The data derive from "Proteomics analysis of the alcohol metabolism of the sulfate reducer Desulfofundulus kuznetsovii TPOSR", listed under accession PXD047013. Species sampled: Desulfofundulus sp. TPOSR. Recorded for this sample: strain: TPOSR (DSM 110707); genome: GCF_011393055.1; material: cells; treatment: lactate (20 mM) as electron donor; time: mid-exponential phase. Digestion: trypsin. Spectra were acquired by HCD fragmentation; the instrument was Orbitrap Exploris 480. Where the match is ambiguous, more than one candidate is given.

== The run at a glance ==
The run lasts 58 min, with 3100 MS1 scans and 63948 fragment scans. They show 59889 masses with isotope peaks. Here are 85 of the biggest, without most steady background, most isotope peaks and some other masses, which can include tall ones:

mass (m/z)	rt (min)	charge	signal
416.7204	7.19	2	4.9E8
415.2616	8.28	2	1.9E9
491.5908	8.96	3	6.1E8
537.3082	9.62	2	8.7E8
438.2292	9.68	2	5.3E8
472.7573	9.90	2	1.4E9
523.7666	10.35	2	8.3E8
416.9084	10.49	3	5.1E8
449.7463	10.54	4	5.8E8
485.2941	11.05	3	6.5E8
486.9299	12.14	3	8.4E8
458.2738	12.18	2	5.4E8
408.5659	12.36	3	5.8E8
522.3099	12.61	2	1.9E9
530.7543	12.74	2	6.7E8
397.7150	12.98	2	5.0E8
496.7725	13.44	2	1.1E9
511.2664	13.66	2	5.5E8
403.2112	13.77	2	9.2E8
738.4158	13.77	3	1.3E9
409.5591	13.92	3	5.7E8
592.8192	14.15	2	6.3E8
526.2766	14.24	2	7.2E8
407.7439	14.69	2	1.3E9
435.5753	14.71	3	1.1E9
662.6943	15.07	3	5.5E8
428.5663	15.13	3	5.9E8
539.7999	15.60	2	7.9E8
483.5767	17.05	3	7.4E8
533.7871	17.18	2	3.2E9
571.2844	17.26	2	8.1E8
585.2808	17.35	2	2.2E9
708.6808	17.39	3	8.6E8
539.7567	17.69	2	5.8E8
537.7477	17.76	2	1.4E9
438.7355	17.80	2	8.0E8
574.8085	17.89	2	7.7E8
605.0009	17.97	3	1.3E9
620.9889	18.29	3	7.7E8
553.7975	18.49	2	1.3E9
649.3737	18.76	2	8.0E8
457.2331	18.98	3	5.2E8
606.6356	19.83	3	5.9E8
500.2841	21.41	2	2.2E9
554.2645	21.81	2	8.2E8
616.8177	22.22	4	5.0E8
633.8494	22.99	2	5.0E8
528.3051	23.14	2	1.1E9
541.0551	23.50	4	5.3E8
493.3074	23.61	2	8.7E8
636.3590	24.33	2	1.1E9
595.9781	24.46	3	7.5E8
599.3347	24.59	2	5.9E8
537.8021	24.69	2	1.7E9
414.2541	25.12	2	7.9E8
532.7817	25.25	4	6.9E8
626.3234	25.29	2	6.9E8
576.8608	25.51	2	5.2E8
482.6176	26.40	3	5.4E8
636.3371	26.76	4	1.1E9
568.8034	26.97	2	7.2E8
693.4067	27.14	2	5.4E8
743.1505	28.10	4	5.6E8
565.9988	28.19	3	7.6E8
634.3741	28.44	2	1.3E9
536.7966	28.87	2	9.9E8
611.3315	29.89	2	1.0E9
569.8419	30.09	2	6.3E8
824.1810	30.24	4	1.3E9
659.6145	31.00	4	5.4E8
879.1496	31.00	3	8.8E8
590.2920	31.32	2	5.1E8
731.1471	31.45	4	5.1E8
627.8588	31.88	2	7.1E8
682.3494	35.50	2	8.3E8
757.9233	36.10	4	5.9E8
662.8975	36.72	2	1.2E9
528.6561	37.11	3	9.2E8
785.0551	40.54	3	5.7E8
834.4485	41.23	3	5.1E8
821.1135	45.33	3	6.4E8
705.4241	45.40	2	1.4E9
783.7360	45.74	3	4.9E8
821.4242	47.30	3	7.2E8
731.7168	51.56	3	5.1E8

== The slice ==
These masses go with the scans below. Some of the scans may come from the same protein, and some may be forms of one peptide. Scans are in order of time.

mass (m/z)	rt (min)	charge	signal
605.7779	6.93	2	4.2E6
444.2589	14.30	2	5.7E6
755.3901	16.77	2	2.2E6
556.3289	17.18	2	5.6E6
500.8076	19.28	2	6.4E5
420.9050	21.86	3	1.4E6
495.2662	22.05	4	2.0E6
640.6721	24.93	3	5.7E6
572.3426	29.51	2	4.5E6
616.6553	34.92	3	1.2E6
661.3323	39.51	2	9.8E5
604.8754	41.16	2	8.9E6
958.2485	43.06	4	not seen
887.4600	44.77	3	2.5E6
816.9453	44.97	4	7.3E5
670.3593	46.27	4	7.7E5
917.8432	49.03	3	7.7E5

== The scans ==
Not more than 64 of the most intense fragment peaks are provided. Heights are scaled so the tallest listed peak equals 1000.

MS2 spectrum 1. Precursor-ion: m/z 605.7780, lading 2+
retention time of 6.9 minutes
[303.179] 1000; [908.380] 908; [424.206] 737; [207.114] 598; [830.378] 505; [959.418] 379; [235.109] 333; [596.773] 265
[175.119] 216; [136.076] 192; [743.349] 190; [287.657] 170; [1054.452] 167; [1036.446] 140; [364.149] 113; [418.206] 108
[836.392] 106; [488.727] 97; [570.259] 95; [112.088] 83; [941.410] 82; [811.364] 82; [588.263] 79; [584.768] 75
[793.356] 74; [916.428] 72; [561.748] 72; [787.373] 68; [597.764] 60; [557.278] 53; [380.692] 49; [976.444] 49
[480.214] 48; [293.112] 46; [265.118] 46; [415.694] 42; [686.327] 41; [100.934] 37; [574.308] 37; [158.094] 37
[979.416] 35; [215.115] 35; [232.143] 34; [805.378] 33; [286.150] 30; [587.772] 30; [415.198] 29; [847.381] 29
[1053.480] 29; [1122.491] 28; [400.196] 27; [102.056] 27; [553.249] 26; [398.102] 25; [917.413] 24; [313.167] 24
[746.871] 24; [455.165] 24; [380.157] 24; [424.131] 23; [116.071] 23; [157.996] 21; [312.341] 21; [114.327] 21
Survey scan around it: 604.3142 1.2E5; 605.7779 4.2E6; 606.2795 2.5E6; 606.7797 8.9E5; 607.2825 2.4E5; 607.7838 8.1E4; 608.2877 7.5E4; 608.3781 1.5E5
Ions assigned: 102.06: imm E; 112.09: imm R-NH3; 136.08: imm Y; 158.09: y1-NH3; 175.12: y1; 207.11: a2; 215.12: y2-NH3; 232.14: y2; 235.11: b2; 265.12: int. YE-CO; 286.15: y3-NH3; 287.66: y5++; 293.11: int. YE; 303.18: y3; 364.15: b3; 380.69: y7++; 400.20: y4-H2O; 415.20: y8-H2O++; 415.69: y8-NH3++; 418.21: y4; 424.21: y8++; 480.21: y9-NH3++; 488.73: y9++; 557.28: y5-NH3; 561.75: y10-NH3++; 570.26: y10++; 574.31: y5; 596.77: parent-H2O++; 686.33: y6-NH3; 743.35: y7-NH3; 793.36: b7; 830.38: y8-NH3; 908.38: b8; 959.42: y9-NH3; 976.44: y9; 979.42: b9; 1036.45: b10; 1122.49: y10-NH3
Putative peptide: AYESGERDAGR (almost certain)

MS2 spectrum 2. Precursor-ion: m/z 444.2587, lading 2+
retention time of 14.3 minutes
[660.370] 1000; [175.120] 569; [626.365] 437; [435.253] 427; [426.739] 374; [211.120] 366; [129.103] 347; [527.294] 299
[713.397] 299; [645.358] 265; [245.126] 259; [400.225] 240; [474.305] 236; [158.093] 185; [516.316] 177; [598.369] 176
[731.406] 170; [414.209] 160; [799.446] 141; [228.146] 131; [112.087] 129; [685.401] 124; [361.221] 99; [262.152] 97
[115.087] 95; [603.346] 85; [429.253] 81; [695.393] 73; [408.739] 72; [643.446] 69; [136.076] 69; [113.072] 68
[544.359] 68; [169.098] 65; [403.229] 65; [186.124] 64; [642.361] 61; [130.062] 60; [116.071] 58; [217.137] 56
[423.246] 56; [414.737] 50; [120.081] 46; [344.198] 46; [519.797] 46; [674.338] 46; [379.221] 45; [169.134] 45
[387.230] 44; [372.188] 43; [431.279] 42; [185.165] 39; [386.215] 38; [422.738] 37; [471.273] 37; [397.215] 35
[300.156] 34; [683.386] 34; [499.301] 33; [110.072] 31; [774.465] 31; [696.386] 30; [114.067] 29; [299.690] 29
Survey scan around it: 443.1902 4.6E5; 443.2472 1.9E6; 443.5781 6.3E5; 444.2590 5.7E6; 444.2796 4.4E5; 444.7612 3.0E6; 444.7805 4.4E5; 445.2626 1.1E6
Ions assigned: 112.09: imm R-NH3; 158.09: y1-NH3; 175.12: y1; 211.12: b2-NH3; 228.15: b2; 299.69: b6++; 403.23: y3; 435.25: parent-H2O++; 598.37: b6; 642.36: y6-H2O; 660.37: y6; 685.40: a7; 695.39: b7-H2O; 713.40: b7; 731.41: y7
Putative peptide: RAAVSIDR (less likely)

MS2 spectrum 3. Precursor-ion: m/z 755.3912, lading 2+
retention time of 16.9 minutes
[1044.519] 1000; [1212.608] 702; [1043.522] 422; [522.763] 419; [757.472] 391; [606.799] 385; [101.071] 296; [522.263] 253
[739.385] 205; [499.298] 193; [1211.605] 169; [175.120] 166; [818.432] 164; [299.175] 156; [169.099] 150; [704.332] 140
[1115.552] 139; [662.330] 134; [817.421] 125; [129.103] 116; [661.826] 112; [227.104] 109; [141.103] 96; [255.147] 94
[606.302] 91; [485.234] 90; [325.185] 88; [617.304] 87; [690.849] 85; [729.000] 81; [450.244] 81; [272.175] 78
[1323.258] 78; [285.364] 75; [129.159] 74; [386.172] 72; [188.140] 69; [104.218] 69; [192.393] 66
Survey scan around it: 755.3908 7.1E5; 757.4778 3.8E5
Ions assigned: 101.07: imm Q; 175.12: y1; 299.18: b3; 386.17: int. GEAQ; 450.24: b5-NH3; 522.26: y10++; 606.30: y12++; 617.30: y6; 661.83: y13-NH3++; 662.33: y13-NH3++ 13C; 704.33: y7; 817.42: y8; 1043.52: y10; 1211.61: y12
Putative peptide: LGQPAPELSGGEAQR (highly likely)

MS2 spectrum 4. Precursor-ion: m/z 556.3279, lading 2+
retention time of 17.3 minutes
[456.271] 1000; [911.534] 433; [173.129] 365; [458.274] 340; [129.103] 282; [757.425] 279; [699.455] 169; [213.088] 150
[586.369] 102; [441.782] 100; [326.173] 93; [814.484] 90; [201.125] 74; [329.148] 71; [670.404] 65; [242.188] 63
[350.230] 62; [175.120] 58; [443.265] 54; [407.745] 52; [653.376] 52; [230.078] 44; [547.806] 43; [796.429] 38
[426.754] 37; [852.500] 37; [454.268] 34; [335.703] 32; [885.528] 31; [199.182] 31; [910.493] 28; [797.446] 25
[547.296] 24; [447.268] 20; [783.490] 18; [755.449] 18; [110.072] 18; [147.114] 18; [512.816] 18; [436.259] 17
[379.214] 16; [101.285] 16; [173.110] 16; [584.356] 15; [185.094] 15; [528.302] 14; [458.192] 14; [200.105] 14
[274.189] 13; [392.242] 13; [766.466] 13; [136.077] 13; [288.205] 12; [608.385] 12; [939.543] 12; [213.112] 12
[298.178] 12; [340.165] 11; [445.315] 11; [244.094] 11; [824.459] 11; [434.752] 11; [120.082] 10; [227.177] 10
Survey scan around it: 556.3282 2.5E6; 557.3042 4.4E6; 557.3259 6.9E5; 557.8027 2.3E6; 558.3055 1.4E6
Ions assigned: 173.13: a2; 175.12: y1; 185.09: int. PD-CO; 201.13: b2; 213.09: int. PD; 242.19: int. LK; 298.18: b3; 326.17: int. IPD; 350.23: y6++; 407.75: y7++; 447.27: y8-H2O++; 454.27: int. PDLK; 456.27: y8++; 458.27: y4; 512.82: y9++; 586.37: y5; 699.46: y6; 814.48: y7; 911.53: y8
Putative peptide: SIPDLKPVSR (almost certain)

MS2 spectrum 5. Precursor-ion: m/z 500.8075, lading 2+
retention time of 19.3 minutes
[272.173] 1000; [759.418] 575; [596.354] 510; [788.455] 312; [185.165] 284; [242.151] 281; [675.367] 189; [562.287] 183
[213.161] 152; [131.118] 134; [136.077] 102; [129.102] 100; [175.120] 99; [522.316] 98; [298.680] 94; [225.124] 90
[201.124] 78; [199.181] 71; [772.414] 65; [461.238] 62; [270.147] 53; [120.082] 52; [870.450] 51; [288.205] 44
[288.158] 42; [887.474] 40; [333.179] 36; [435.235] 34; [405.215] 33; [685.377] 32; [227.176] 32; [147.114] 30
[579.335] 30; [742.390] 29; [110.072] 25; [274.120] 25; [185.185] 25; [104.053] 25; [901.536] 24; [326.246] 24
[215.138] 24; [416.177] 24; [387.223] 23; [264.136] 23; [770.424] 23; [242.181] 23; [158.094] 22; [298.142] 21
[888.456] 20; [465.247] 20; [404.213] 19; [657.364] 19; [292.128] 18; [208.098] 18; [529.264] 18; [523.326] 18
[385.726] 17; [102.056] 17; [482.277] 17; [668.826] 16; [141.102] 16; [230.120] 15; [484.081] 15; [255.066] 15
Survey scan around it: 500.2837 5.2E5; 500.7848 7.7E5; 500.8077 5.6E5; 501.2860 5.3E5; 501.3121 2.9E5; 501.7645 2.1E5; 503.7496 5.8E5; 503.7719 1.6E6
Ions assigned: 102.06: imm E; 129.10: y1-H2O; 147.11: y1; 185.17: a2; 213.16: b2; 326.25: b3; 333.18: y3; 385.73: y8-H2O++; 404.21: y4; 461.24: y5; 562.29: y6; 657.36: y7-H2O; 675.37: y7; 788.46: y8; 901.54: y9
Putative peptide: VIIITGAGEK (almost certain)

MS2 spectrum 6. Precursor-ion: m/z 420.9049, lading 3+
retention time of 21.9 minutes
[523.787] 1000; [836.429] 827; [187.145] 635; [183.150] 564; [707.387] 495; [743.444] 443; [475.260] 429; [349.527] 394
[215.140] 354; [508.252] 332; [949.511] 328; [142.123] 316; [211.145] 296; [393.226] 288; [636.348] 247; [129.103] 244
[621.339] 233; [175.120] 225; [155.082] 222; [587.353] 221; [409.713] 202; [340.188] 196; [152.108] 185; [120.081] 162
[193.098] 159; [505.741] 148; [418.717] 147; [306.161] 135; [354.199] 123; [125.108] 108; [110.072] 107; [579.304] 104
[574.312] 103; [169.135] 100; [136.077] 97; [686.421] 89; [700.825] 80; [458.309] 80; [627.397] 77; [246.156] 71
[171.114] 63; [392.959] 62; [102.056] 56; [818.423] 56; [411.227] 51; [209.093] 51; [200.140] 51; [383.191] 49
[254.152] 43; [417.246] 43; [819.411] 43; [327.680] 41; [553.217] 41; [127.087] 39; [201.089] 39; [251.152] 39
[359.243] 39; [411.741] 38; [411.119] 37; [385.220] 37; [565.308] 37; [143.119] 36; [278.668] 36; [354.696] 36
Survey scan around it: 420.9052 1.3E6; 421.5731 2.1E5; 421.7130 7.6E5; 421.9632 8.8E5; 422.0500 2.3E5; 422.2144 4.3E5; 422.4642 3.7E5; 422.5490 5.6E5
Ions assigned: 102.06: imm E; 120.08: imm F; 175.12: y1; 183.15: int. PL-CO; 187.15: a2; 200.14: int. AK; 201.09: int. EA; 211.15: int. PL; 215.14: b2; 246.16: y2; 340.19: int. PLE; 349.53: y9+++; 354.20: y6++; 393.23: y3; 409.71: y7-H2O++; 411.23: int. PLEA; 418.72: y7++; 475.26: y8++; 508.25: y4; 523.79: y9++; 565.31: y10-H2O++; 574.31: y10++; 636.35: y5; 707.39: y6; 818.42: y7-H2O; 836.43: y7; 949.51: y8
Putative peptide: LTPLEAKDFAR (almost certain)

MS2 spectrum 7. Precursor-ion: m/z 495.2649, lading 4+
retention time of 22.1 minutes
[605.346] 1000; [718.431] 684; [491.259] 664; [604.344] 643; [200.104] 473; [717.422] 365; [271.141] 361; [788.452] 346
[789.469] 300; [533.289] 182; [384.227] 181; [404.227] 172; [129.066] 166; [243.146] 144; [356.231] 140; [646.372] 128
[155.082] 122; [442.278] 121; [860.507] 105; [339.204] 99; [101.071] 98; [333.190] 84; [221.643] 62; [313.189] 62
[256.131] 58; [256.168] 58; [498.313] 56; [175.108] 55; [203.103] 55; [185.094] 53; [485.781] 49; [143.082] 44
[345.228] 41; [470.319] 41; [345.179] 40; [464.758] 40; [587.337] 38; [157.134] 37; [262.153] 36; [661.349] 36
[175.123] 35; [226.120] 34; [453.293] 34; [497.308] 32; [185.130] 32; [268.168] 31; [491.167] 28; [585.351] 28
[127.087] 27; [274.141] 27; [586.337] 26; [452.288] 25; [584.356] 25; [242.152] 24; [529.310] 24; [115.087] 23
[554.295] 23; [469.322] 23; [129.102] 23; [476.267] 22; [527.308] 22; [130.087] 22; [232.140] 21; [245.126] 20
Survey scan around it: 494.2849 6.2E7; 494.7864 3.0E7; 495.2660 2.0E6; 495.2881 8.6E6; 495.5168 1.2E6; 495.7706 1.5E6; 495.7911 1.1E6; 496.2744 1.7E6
Ions assigned: 101.07: imm Q; 221.64: y4++; 232.14: y2; 345.23: y3; 442.28: y4; 529.31: y5; 554.30: b10++; 661.35: b12++
Putative peptide: GTEHLDKVINVDQSPIGR (highly likely)
Probable second peptide in the scan: GAAALLSAASR (2+, m/z 494.29): 129.07: b2; 200.10: b3; 262.15: y2; 271.14: b4; 333.19: y3; 384.23: b5; 404.23: y4; 491.26: y5; 497.31: b6; 604.34: y6

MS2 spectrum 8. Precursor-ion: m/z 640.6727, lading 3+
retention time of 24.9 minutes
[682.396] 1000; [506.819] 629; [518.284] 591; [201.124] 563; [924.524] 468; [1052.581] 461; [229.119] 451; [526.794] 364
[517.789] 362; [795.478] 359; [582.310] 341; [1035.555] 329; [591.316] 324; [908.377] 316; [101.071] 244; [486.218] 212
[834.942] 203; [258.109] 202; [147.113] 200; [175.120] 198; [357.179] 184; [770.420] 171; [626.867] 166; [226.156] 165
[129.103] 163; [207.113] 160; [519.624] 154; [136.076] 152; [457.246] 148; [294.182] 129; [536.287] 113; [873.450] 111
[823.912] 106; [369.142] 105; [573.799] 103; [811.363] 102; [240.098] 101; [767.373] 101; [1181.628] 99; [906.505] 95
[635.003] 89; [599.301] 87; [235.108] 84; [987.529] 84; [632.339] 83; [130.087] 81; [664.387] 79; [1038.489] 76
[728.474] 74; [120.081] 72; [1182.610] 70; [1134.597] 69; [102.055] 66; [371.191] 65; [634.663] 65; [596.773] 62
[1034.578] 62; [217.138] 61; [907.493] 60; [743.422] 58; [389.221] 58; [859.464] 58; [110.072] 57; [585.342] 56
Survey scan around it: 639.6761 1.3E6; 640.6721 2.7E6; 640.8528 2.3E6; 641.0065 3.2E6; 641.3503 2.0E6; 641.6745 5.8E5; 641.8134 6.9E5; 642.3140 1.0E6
Compared with scan 1, this peptide measures about 709.45 Da heavier. Recurring here: scan 1's b2, b8 and y1.
Ions assigned: 102.06: imm E; 136.08: imm Y; 175.12: y1; 207.11: a2; 235.11: b2; 506.82: y9++; 519.62: y14+++; 596.77: b11++; 634.66: parent-H2O+++; 635.00: parent-NH3+++; 728.47: y6; 767.37: b14++; 770.42: y14-NH3++; 823.91: b15++; 834.94: y15-NH3++; 873.45: b16++; 908.38: b8
Putative peptide: AYESGERDAGRLVELVR (highly likely)

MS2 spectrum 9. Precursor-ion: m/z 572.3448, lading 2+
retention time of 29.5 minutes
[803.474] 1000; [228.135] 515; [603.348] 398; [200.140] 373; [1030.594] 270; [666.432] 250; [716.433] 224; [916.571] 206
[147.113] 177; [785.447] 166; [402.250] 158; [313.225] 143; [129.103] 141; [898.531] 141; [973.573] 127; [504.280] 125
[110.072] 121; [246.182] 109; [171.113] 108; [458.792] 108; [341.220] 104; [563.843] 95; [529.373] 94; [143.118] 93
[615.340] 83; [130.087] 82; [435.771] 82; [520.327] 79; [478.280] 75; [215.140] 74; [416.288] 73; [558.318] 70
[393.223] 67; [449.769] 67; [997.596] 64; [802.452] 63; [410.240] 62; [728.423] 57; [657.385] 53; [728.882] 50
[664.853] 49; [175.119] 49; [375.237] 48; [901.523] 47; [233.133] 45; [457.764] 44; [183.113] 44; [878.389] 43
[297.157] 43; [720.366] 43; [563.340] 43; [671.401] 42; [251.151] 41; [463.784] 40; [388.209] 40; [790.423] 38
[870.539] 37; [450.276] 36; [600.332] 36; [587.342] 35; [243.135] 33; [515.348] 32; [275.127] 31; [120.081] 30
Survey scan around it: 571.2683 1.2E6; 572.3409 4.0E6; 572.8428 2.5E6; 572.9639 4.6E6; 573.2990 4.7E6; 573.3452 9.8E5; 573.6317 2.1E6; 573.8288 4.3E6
Ions assigned: 143.12: a2; 171.11: b2; 175.12: y1; 200.14: a3; 228.14: b3; 313.23: a4; 341.22: b4; 375.24: y3; 410.24: b5-H2O; 449.77: y8-H2O++; 478.28: y9-H2O++; 504.28: y4; 563.34: parent-H2O++; 603.35: y5; 716.43: y6; 898.53: y8-H2O; 973.57: y9; 1030.59: y10
Putative peptide: LGGLSIVEVTR (almost certain)

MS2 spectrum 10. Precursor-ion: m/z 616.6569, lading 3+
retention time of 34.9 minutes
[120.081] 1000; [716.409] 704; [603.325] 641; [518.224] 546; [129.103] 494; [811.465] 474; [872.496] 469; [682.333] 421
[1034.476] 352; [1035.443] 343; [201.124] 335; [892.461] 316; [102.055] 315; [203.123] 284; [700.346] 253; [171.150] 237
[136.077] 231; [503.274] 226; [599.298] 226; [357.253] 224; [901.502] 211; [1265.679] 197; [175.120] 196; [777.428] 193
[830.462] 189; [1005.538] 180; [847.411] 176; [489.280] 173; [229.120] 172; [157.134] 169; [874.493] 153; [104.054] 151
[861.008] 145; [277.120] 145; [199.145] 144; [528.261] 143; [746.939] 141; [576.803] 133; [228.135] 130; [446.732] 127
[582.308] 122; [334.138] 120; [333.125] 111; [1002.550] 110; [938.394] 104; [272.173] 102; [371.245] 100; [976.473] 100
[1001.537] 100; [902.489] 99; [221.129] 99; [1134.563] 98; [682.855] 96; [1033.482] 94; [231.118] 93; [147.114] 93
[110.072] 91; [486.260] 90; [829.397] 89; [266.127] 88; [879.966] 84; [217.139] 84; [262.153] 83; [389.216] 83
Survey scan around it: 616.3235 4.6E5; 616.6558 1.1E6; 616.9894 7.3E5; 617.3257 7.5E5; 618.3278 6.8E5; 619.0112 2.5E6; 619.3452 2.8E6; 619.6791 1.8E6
Ions assigned: 102.06: imm E; 110.07: imm H; 120.08: imm F; 136.08: imm Y; 175.12: y1; 262.15: y2; 266.13: b2; 489.28: y4; 528.26: b4; 599.30: b5; 603.33: y5; 682.33: b6-H2O; 700.35: b6; 716.41: y6; 829.40: b7-H2O; 847.41: b7; 872.50: y8; 1001.54: y9; 1033.48: b9
Putative peptide: HQYVATFEGVINNLSR (almost certain)

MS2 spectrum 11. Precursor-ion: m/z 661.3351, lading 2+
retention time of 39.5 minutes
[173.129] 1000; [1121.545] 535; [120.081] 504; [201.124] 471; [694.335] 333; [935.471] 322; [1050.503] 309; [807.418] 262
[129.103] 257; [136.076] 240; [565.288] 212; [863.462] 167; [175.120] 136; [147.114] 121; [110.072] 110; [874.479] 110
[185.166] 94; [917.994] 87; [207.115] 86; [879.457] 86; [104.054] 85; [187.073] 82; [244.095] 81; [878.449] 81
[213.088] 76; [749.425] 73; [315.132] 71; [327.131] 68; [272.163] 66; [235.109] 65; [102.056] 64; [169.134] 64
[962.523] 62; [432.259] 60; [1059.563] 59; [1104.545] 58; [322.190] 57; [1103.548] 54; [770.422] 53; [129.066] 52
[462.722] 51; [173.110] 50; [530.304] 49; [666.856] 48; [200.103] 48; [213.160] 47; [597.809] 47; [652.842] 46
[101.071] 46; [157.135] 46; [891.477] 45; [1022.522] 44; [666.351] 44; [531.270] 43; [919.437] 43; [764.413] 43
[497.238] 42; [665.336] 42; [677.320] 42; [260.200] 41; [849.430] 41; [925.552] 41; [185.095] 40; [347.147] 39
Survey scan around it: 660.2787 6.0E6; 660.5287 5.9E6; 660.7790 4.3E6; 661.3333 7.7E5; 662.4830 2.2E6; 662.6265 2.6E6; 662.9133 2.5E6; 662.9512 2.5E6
Ions assigned: 101.07: int. GA-CO; 102.06: imm E; 120.08: imm F; 129.07: int. GA; 173.13: a2; 175.12: y1; 187.07: int. AD; 201.12: b2; 244.10: int. ADG; 272.16: b3; 315.13: int. ADGA; 322.19: y2; 497.24: b6-H2O; 565.29: y4; 694.34: y5; 807.42: y6; 878.45: y7; 879.46: y7 13C; 935.47: y8; 1050.50: y9; 1103.55: y10-H2O; 1104.55: y10-H2O 13C; 1121.55: y10
Putative peptide: SIADGAIEGWFR (almost certain)

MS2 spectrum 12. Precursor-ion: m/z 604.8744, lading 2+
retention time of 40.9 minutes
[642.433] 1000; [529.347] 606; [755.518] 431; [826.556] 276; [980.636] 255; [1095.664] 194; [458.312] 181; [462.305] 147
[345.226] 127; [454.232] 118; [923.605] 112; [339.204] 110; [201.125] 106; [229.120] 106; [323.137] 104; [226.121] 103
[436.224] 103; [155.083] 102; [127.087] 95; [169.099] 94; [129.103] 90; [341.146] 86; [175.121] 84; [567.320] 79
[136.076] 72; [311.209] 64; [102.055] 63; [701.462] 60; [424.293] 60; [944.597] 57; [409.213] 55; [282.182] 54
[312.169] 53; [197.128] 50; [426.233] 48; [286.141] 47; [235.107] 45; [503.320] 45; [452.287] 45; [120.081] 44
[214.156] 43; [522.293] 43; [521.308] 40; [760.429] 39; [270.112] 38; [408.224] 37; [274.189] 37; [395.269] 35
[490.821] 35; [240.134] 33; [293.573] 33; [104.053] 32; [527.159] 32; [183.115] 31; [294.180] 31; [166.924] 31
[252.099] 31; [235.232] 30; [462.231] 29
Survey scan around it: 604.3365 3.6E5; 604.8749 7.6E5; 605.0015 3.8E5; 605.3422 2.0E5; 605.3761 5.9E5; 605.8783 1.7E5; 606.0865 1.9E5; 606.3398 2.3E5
Ions assigned: 127.09: int. GP-CO; 155.08: int. GP; 169.10: int. PA; 175.12: y1; 201.13: a2; 226.12: int. GPA; 229.12: b2; 270.11: int. DGP; 274.19: y2; 282.18: int. PAL; 286.14: b3; 339.20: int. GPAL; 341.15: int. DGPA; 345.23: y3; 395.27: int. PALL; 436.22: b5-H2O; 454.23: b5; 458.31: y4; 462.31: y9++; 490.82: y10++; 529.35: y5; 567.32: b6; 642.43: y6; 755.52: y7; 826.56: y8; 923.61: y9; 980.64: y10; 1095.66: y11
Putative peptide: LDGPALLALAVR (almost certain)

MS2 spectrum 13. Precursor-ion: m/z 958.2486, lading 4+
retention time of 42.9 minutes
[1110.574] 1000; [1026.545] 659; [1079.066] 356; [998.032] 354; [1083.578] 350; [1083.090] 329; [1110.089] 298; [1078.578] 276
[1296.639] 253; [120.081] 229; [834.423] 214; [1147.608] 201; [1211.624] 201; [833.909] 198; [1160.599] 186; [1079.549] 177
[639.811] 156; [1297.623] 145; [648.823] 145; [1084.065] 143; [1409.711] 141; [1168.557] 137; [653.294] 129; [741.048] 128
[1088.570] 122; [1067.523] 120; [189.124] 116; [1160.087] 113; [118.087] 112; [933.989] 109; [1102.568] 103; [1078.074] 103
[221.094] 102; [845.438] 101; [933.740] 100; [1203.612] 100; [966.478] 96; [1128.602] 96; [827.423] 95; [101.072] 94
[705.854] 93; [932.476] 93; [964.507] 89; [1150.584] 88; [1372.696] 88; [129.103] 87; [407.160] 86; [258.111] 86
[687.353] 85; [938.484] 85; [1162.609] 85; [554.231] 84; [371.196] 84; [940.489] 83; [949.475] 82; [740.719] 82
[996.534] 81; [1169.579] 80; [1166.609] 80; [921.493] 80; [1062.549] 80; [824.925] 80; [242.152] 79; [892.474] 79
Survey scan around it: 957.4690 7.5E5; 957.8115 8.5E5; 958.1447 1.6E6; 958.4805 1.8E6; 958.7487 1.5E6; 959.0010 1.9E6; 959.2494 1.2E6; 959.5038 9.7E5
Ions assigned: none made
Putative peptide: no confident match

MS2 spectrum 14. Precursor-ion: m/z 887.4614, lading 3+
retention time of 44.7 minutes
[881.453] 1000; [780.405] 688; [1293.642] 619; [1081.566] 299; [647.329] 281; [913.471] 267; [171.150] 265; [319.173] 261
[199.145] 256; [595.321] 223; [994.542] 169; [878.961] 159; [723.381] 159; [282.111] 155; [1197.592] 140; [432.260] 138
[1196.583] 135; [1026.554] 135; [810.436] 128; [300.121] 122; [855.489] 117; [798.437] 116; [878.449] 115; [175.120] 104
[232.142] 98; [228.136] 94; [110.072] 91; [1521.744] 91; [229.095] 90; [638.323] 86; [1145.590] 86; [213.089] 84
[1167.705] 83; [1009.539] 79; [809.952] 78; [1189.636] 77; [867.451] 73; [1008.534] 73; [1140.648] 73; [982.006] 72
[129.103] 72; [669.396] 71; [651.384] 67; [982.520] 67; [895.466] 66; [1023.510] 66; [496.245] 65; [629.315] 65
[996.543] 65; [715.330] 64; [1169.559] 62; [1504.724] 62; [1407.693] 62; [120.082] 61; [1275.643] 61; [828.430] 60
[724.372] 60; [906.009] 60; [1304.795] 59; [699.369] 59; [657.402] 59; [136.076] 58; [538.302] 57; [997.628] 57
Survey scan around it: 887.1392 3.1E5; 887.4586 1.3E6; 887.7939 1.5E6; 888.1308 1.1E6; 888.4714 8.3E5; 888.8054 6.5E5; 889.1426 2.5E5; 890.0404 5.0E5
Ions assigned: 136.08: imm Y; 171.15: a2; 175.12: y1; 199.15: b2; 213.09: int. PD; 228.14: int. LN; 229.10: int. NN; 232.14: y2; 282.11: int. PDS-H2O; 300.12: int. PDS; 319.17: y3; 432.26: y4; 538.30: b6-H2O; 595.32: y5; 638.32: y12-H2O++; 647.33: y12++; 651.38: b7-H2O; 669.40: b7; 723.38: y6; 780.41: y7; 798.44: b8; 881.45: y8; 895.47: b9-H2O; 913.47: b9; 994.54: y9; 1008.53: b10-H2O; 1009.54: b10-NH3; 1026.55: b10; 1081.57: y10; 1196.58: y11; 1197.59: y11 13C; 1275.64: y12-H2O; 1293.64: y12; 1407.69: y13; 1504.72: y14-NH3; 1521.74: y14
Putative peptide: VVAQGTLEDILNNPDSITGQYLSGR (almost certain)

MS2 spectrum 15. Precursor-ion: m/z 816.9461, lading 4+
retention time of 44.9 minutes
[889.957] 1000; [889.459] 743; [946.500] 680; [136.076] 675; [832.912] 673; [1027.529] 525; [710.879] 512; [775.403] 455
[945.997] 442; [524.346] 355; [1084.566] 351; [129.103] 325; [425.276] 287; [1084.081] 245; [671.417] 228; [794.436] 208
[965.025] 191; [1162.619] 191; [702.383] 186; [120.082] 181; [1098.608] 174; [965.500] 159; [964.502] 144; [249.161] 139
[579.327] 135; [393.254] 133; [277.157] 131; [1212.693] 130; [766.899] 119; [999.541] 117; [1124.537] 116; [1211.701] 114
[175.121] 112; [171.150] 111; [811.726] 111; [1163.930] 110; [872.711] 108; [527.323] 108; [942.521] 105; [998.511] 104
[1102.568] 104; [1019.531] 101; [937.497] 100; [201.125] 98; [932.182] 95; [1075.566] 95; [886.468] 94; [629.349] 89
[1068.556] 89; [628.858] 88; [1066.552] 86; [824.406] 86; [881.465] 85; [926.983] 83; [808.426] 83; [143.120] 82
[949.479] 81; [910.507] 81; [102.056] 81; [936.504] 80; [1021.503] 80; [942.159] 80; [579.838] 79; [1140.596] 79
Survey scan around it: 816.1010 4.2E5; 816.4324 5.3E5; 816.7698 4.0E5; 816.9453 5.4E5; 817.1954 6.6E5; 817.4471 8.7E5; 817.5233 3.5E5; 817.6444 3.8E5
Ions assigned: 102.06: imm E; 136.08: imm Y; 175.12: y1; 201.13: int. SI; 249.16: int. LY-CO; 277.16: int. LY; 527.32: b5; 710.88: y12++; 775.40: y13++; 824.41: y14-NH3++; 832.91: y14++; 889.46: y15++; 889.96: y15++ 13C; 937.50: y16-NH3++; 942.52: b10; 946.00: y16++; 946.50: y16++ 13C; 999.54: b11; 1027.53: y17++; 1066.55: y8; 1075.57: y18-NH3++; 1084.08: y18++; 1098.61: b12; 1211.70: b13
Putative peptide: LATQIGSGLTGVLYILDEPSIGLHQRDNQR (highly likely)

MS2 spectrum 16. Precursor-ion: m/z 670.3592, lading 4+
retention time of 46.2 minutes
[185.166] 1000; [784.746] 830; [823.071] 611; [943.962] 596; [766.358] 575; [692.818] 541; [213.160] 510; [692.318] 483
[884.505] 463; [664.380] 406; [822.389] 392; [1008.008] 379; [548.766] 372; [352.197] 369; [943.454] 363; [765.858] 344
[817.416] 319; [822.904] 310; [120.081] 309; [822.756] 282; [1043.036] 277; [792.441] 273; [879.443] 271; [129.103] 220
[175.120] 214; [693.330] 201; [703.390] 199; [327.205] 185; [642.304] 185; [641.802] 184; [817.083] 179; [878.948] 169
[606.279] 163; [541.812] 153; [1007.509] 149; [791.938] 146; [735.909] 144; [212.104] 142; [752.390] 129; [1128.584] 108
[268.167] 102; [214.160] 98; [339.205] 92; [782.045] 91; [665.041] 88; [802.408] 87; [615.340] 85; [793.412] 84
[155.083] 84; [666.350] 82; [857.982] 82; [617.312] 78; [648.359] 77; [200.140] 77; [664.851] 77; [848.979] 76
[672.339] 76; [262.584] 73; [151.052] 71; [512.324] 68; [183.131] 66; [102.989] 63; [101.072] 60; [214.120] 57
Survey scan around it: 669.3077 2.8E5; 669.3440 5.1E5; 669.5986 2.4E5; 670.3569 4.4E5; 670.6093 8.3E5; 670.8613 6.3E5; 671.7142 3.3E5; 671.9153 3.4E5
Ions assigned: 120.08: imm F; 155.08: int. PG; 175.12: y1; 185.17: a2; 200.14: int. AK; 212.10: int. NP; 213.16: b2; 214.12: int. VN; 268.17: int. PGL; 327.21: b3; 339.21: int. PGLA; 352.20: y6++; 548.77: y9++; 606.28: y10++; 641.80: y11++; 642.30: y11++ 13C; 648.36: b7-NH3; 692.32: y12++; 692.82: y12++ 13C; 703.39: y6; 752.39: y20+++; 765.86: y13++; 766.36: y13++ 13C; 784.75: y21+++; 791.94: b15++; 792.44: b15++ 13C; 822.39: y14++; 822.76: y22+++; 878.95: y15++; 879.44: y15++ 13C; 943.45: y16++; 943.96: y16++ 13C; 1007.51: y17++; 1043.04: y18++
Putative peptide: LVNPGLAKEILFTADMFDAETARR (almost certain)

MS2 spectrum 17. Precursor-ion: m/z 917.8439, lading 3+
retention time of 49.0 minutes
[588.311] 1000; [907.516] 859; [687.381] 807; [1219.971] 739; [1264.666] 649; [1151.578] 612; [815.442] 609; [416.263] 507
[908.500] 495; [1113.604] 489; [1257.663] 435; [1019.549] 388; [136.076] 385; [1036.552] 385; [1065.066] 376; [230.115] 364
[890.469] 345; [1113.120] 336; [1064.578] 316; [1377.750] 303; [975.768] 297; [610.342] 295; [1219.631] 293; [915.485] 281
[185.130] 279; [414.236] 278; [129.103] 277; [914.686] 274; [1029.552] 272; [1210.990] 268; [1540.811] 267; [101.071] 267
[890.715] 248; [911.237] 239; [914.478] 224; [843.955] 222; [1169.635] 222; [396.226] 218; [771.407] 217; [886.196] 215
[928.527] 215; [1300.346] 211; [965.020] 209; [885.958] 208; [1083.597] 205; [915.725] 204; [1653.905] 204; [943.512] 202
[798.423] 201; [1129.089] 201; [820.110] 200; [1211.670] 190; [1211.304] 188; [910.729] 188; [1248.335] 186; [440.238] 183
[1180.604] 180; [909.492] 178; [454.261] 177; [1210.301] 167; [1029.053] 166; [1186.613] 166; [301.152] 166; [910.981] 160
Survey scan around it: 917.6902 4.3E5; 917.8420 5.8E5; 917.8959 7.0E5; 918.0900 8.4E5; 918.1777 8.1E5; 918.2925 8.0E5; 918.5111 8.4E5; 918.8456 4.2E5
Ions assigned: 101.07: imm Q; 136.08: imm Y; 185.13: b2; 301.15: int. ATQ; 396.23: b4-H2O; 414.24: b4; 440.24: y3; 454.26: y8++; 610.34: y5; 890.47: y8-NH3; 907.52: y8; 1036.55: y9; 1113.12: y21++; 1151.58: y10; 1169.64: y22++; 1264.67: y11; 1377.75: y12; 1540.81: y13; 1653.91: y14
Putative peptide: LATQIGSGLTGVLYILDEPSIGLHQR (highly likely)
Probable second peptide in the scan: MNLRPEEISSIIRQQIEKYQAQIEMRDVGTVIQVGDGIAR (5+, m/z 917.69): 416.26: y4; 588.31: y6; 687.38: y7; 815.44: y8; 928.53: y9

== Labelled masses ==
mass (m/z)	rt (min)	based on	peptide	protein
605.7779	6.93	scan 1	AYESGERDAGR	panC
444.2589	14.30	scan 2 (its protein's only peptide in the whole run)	RAAVSIDR (only a guess)	FAD-dependent oxidoreductase (A0A6N7IM89), if the peptide is right (rests on one peptide)
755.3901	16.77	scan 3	LGQPAPELSGGEAQR	uvrA
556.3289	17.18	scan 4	SIPDLKPVSR	panC
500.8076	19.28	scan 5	VIIITGAGEK	short-chain-enoyl-CoA hydratase (A0A1M6KEN0)
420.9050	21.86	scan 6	LTPLEAKDFAR	short-chain-enoyl-CoA hydratase (A0A1M6KEN0)
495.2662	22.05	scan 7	GTEHLDKVINVDQSPIGR	uvrA
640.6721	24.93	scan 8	AYESGERDAGRLVELVR	panC
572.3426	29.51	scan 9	LGGLSIVEVTR	uvrA
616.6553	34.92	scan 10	HQYVATFEGVINNLSR	uvrA
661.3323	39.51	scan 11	SIADGAIEGWFR	uvrA
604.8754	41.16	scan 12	LDGPALLALAVR	panC
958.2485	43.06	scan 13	unknown	-
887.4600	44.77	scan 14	VVAQGTLEDILNNPDSITGQYLSGR	uvrA
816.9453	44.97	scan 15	LATQIGSGLTGVLYILDEPSIGLHQRDNQR	uvrA
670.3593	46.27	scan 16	LVNPGLAKEILFTADMFDAETARR	short-chain-enoyl-CoA hydratase (A0A1M6KEN0)
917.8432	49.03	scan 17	LATQIGSGLTGVLYILDEPSIGLHQR	uvrA

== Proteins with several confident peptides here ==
- Scans 1, 4, 8 and 12: 4 peptides of Pantothenate synthetase (panC, A0A1M6DZG7, Desulfofundulus thermosubterraneus). These scans cover residues 212-228 and 246-267 of its 286 residues.
- Scans 3, 7, 9, 10, 11, 14, 15 and 17: 8 peptides of UvrABC system protein A (uvrA, A0A1M6C3E3, Desulfofundulus thermosubterraneus). These scans cover residues 299-310, 365-380, 420-430, 494-523, 568-592, 673-690 and 818-832 of its 965 residues.
- Scans 5, 6 and 16: 3 peptides of short-chain-enoyl-CoA hydratase (SAMN02745219_02857, A0A1M6KEN0, Desulfofundulus thermosubterraneus). These scans cover residues 51-60, 74-84 and 152-175 of its 260 residues.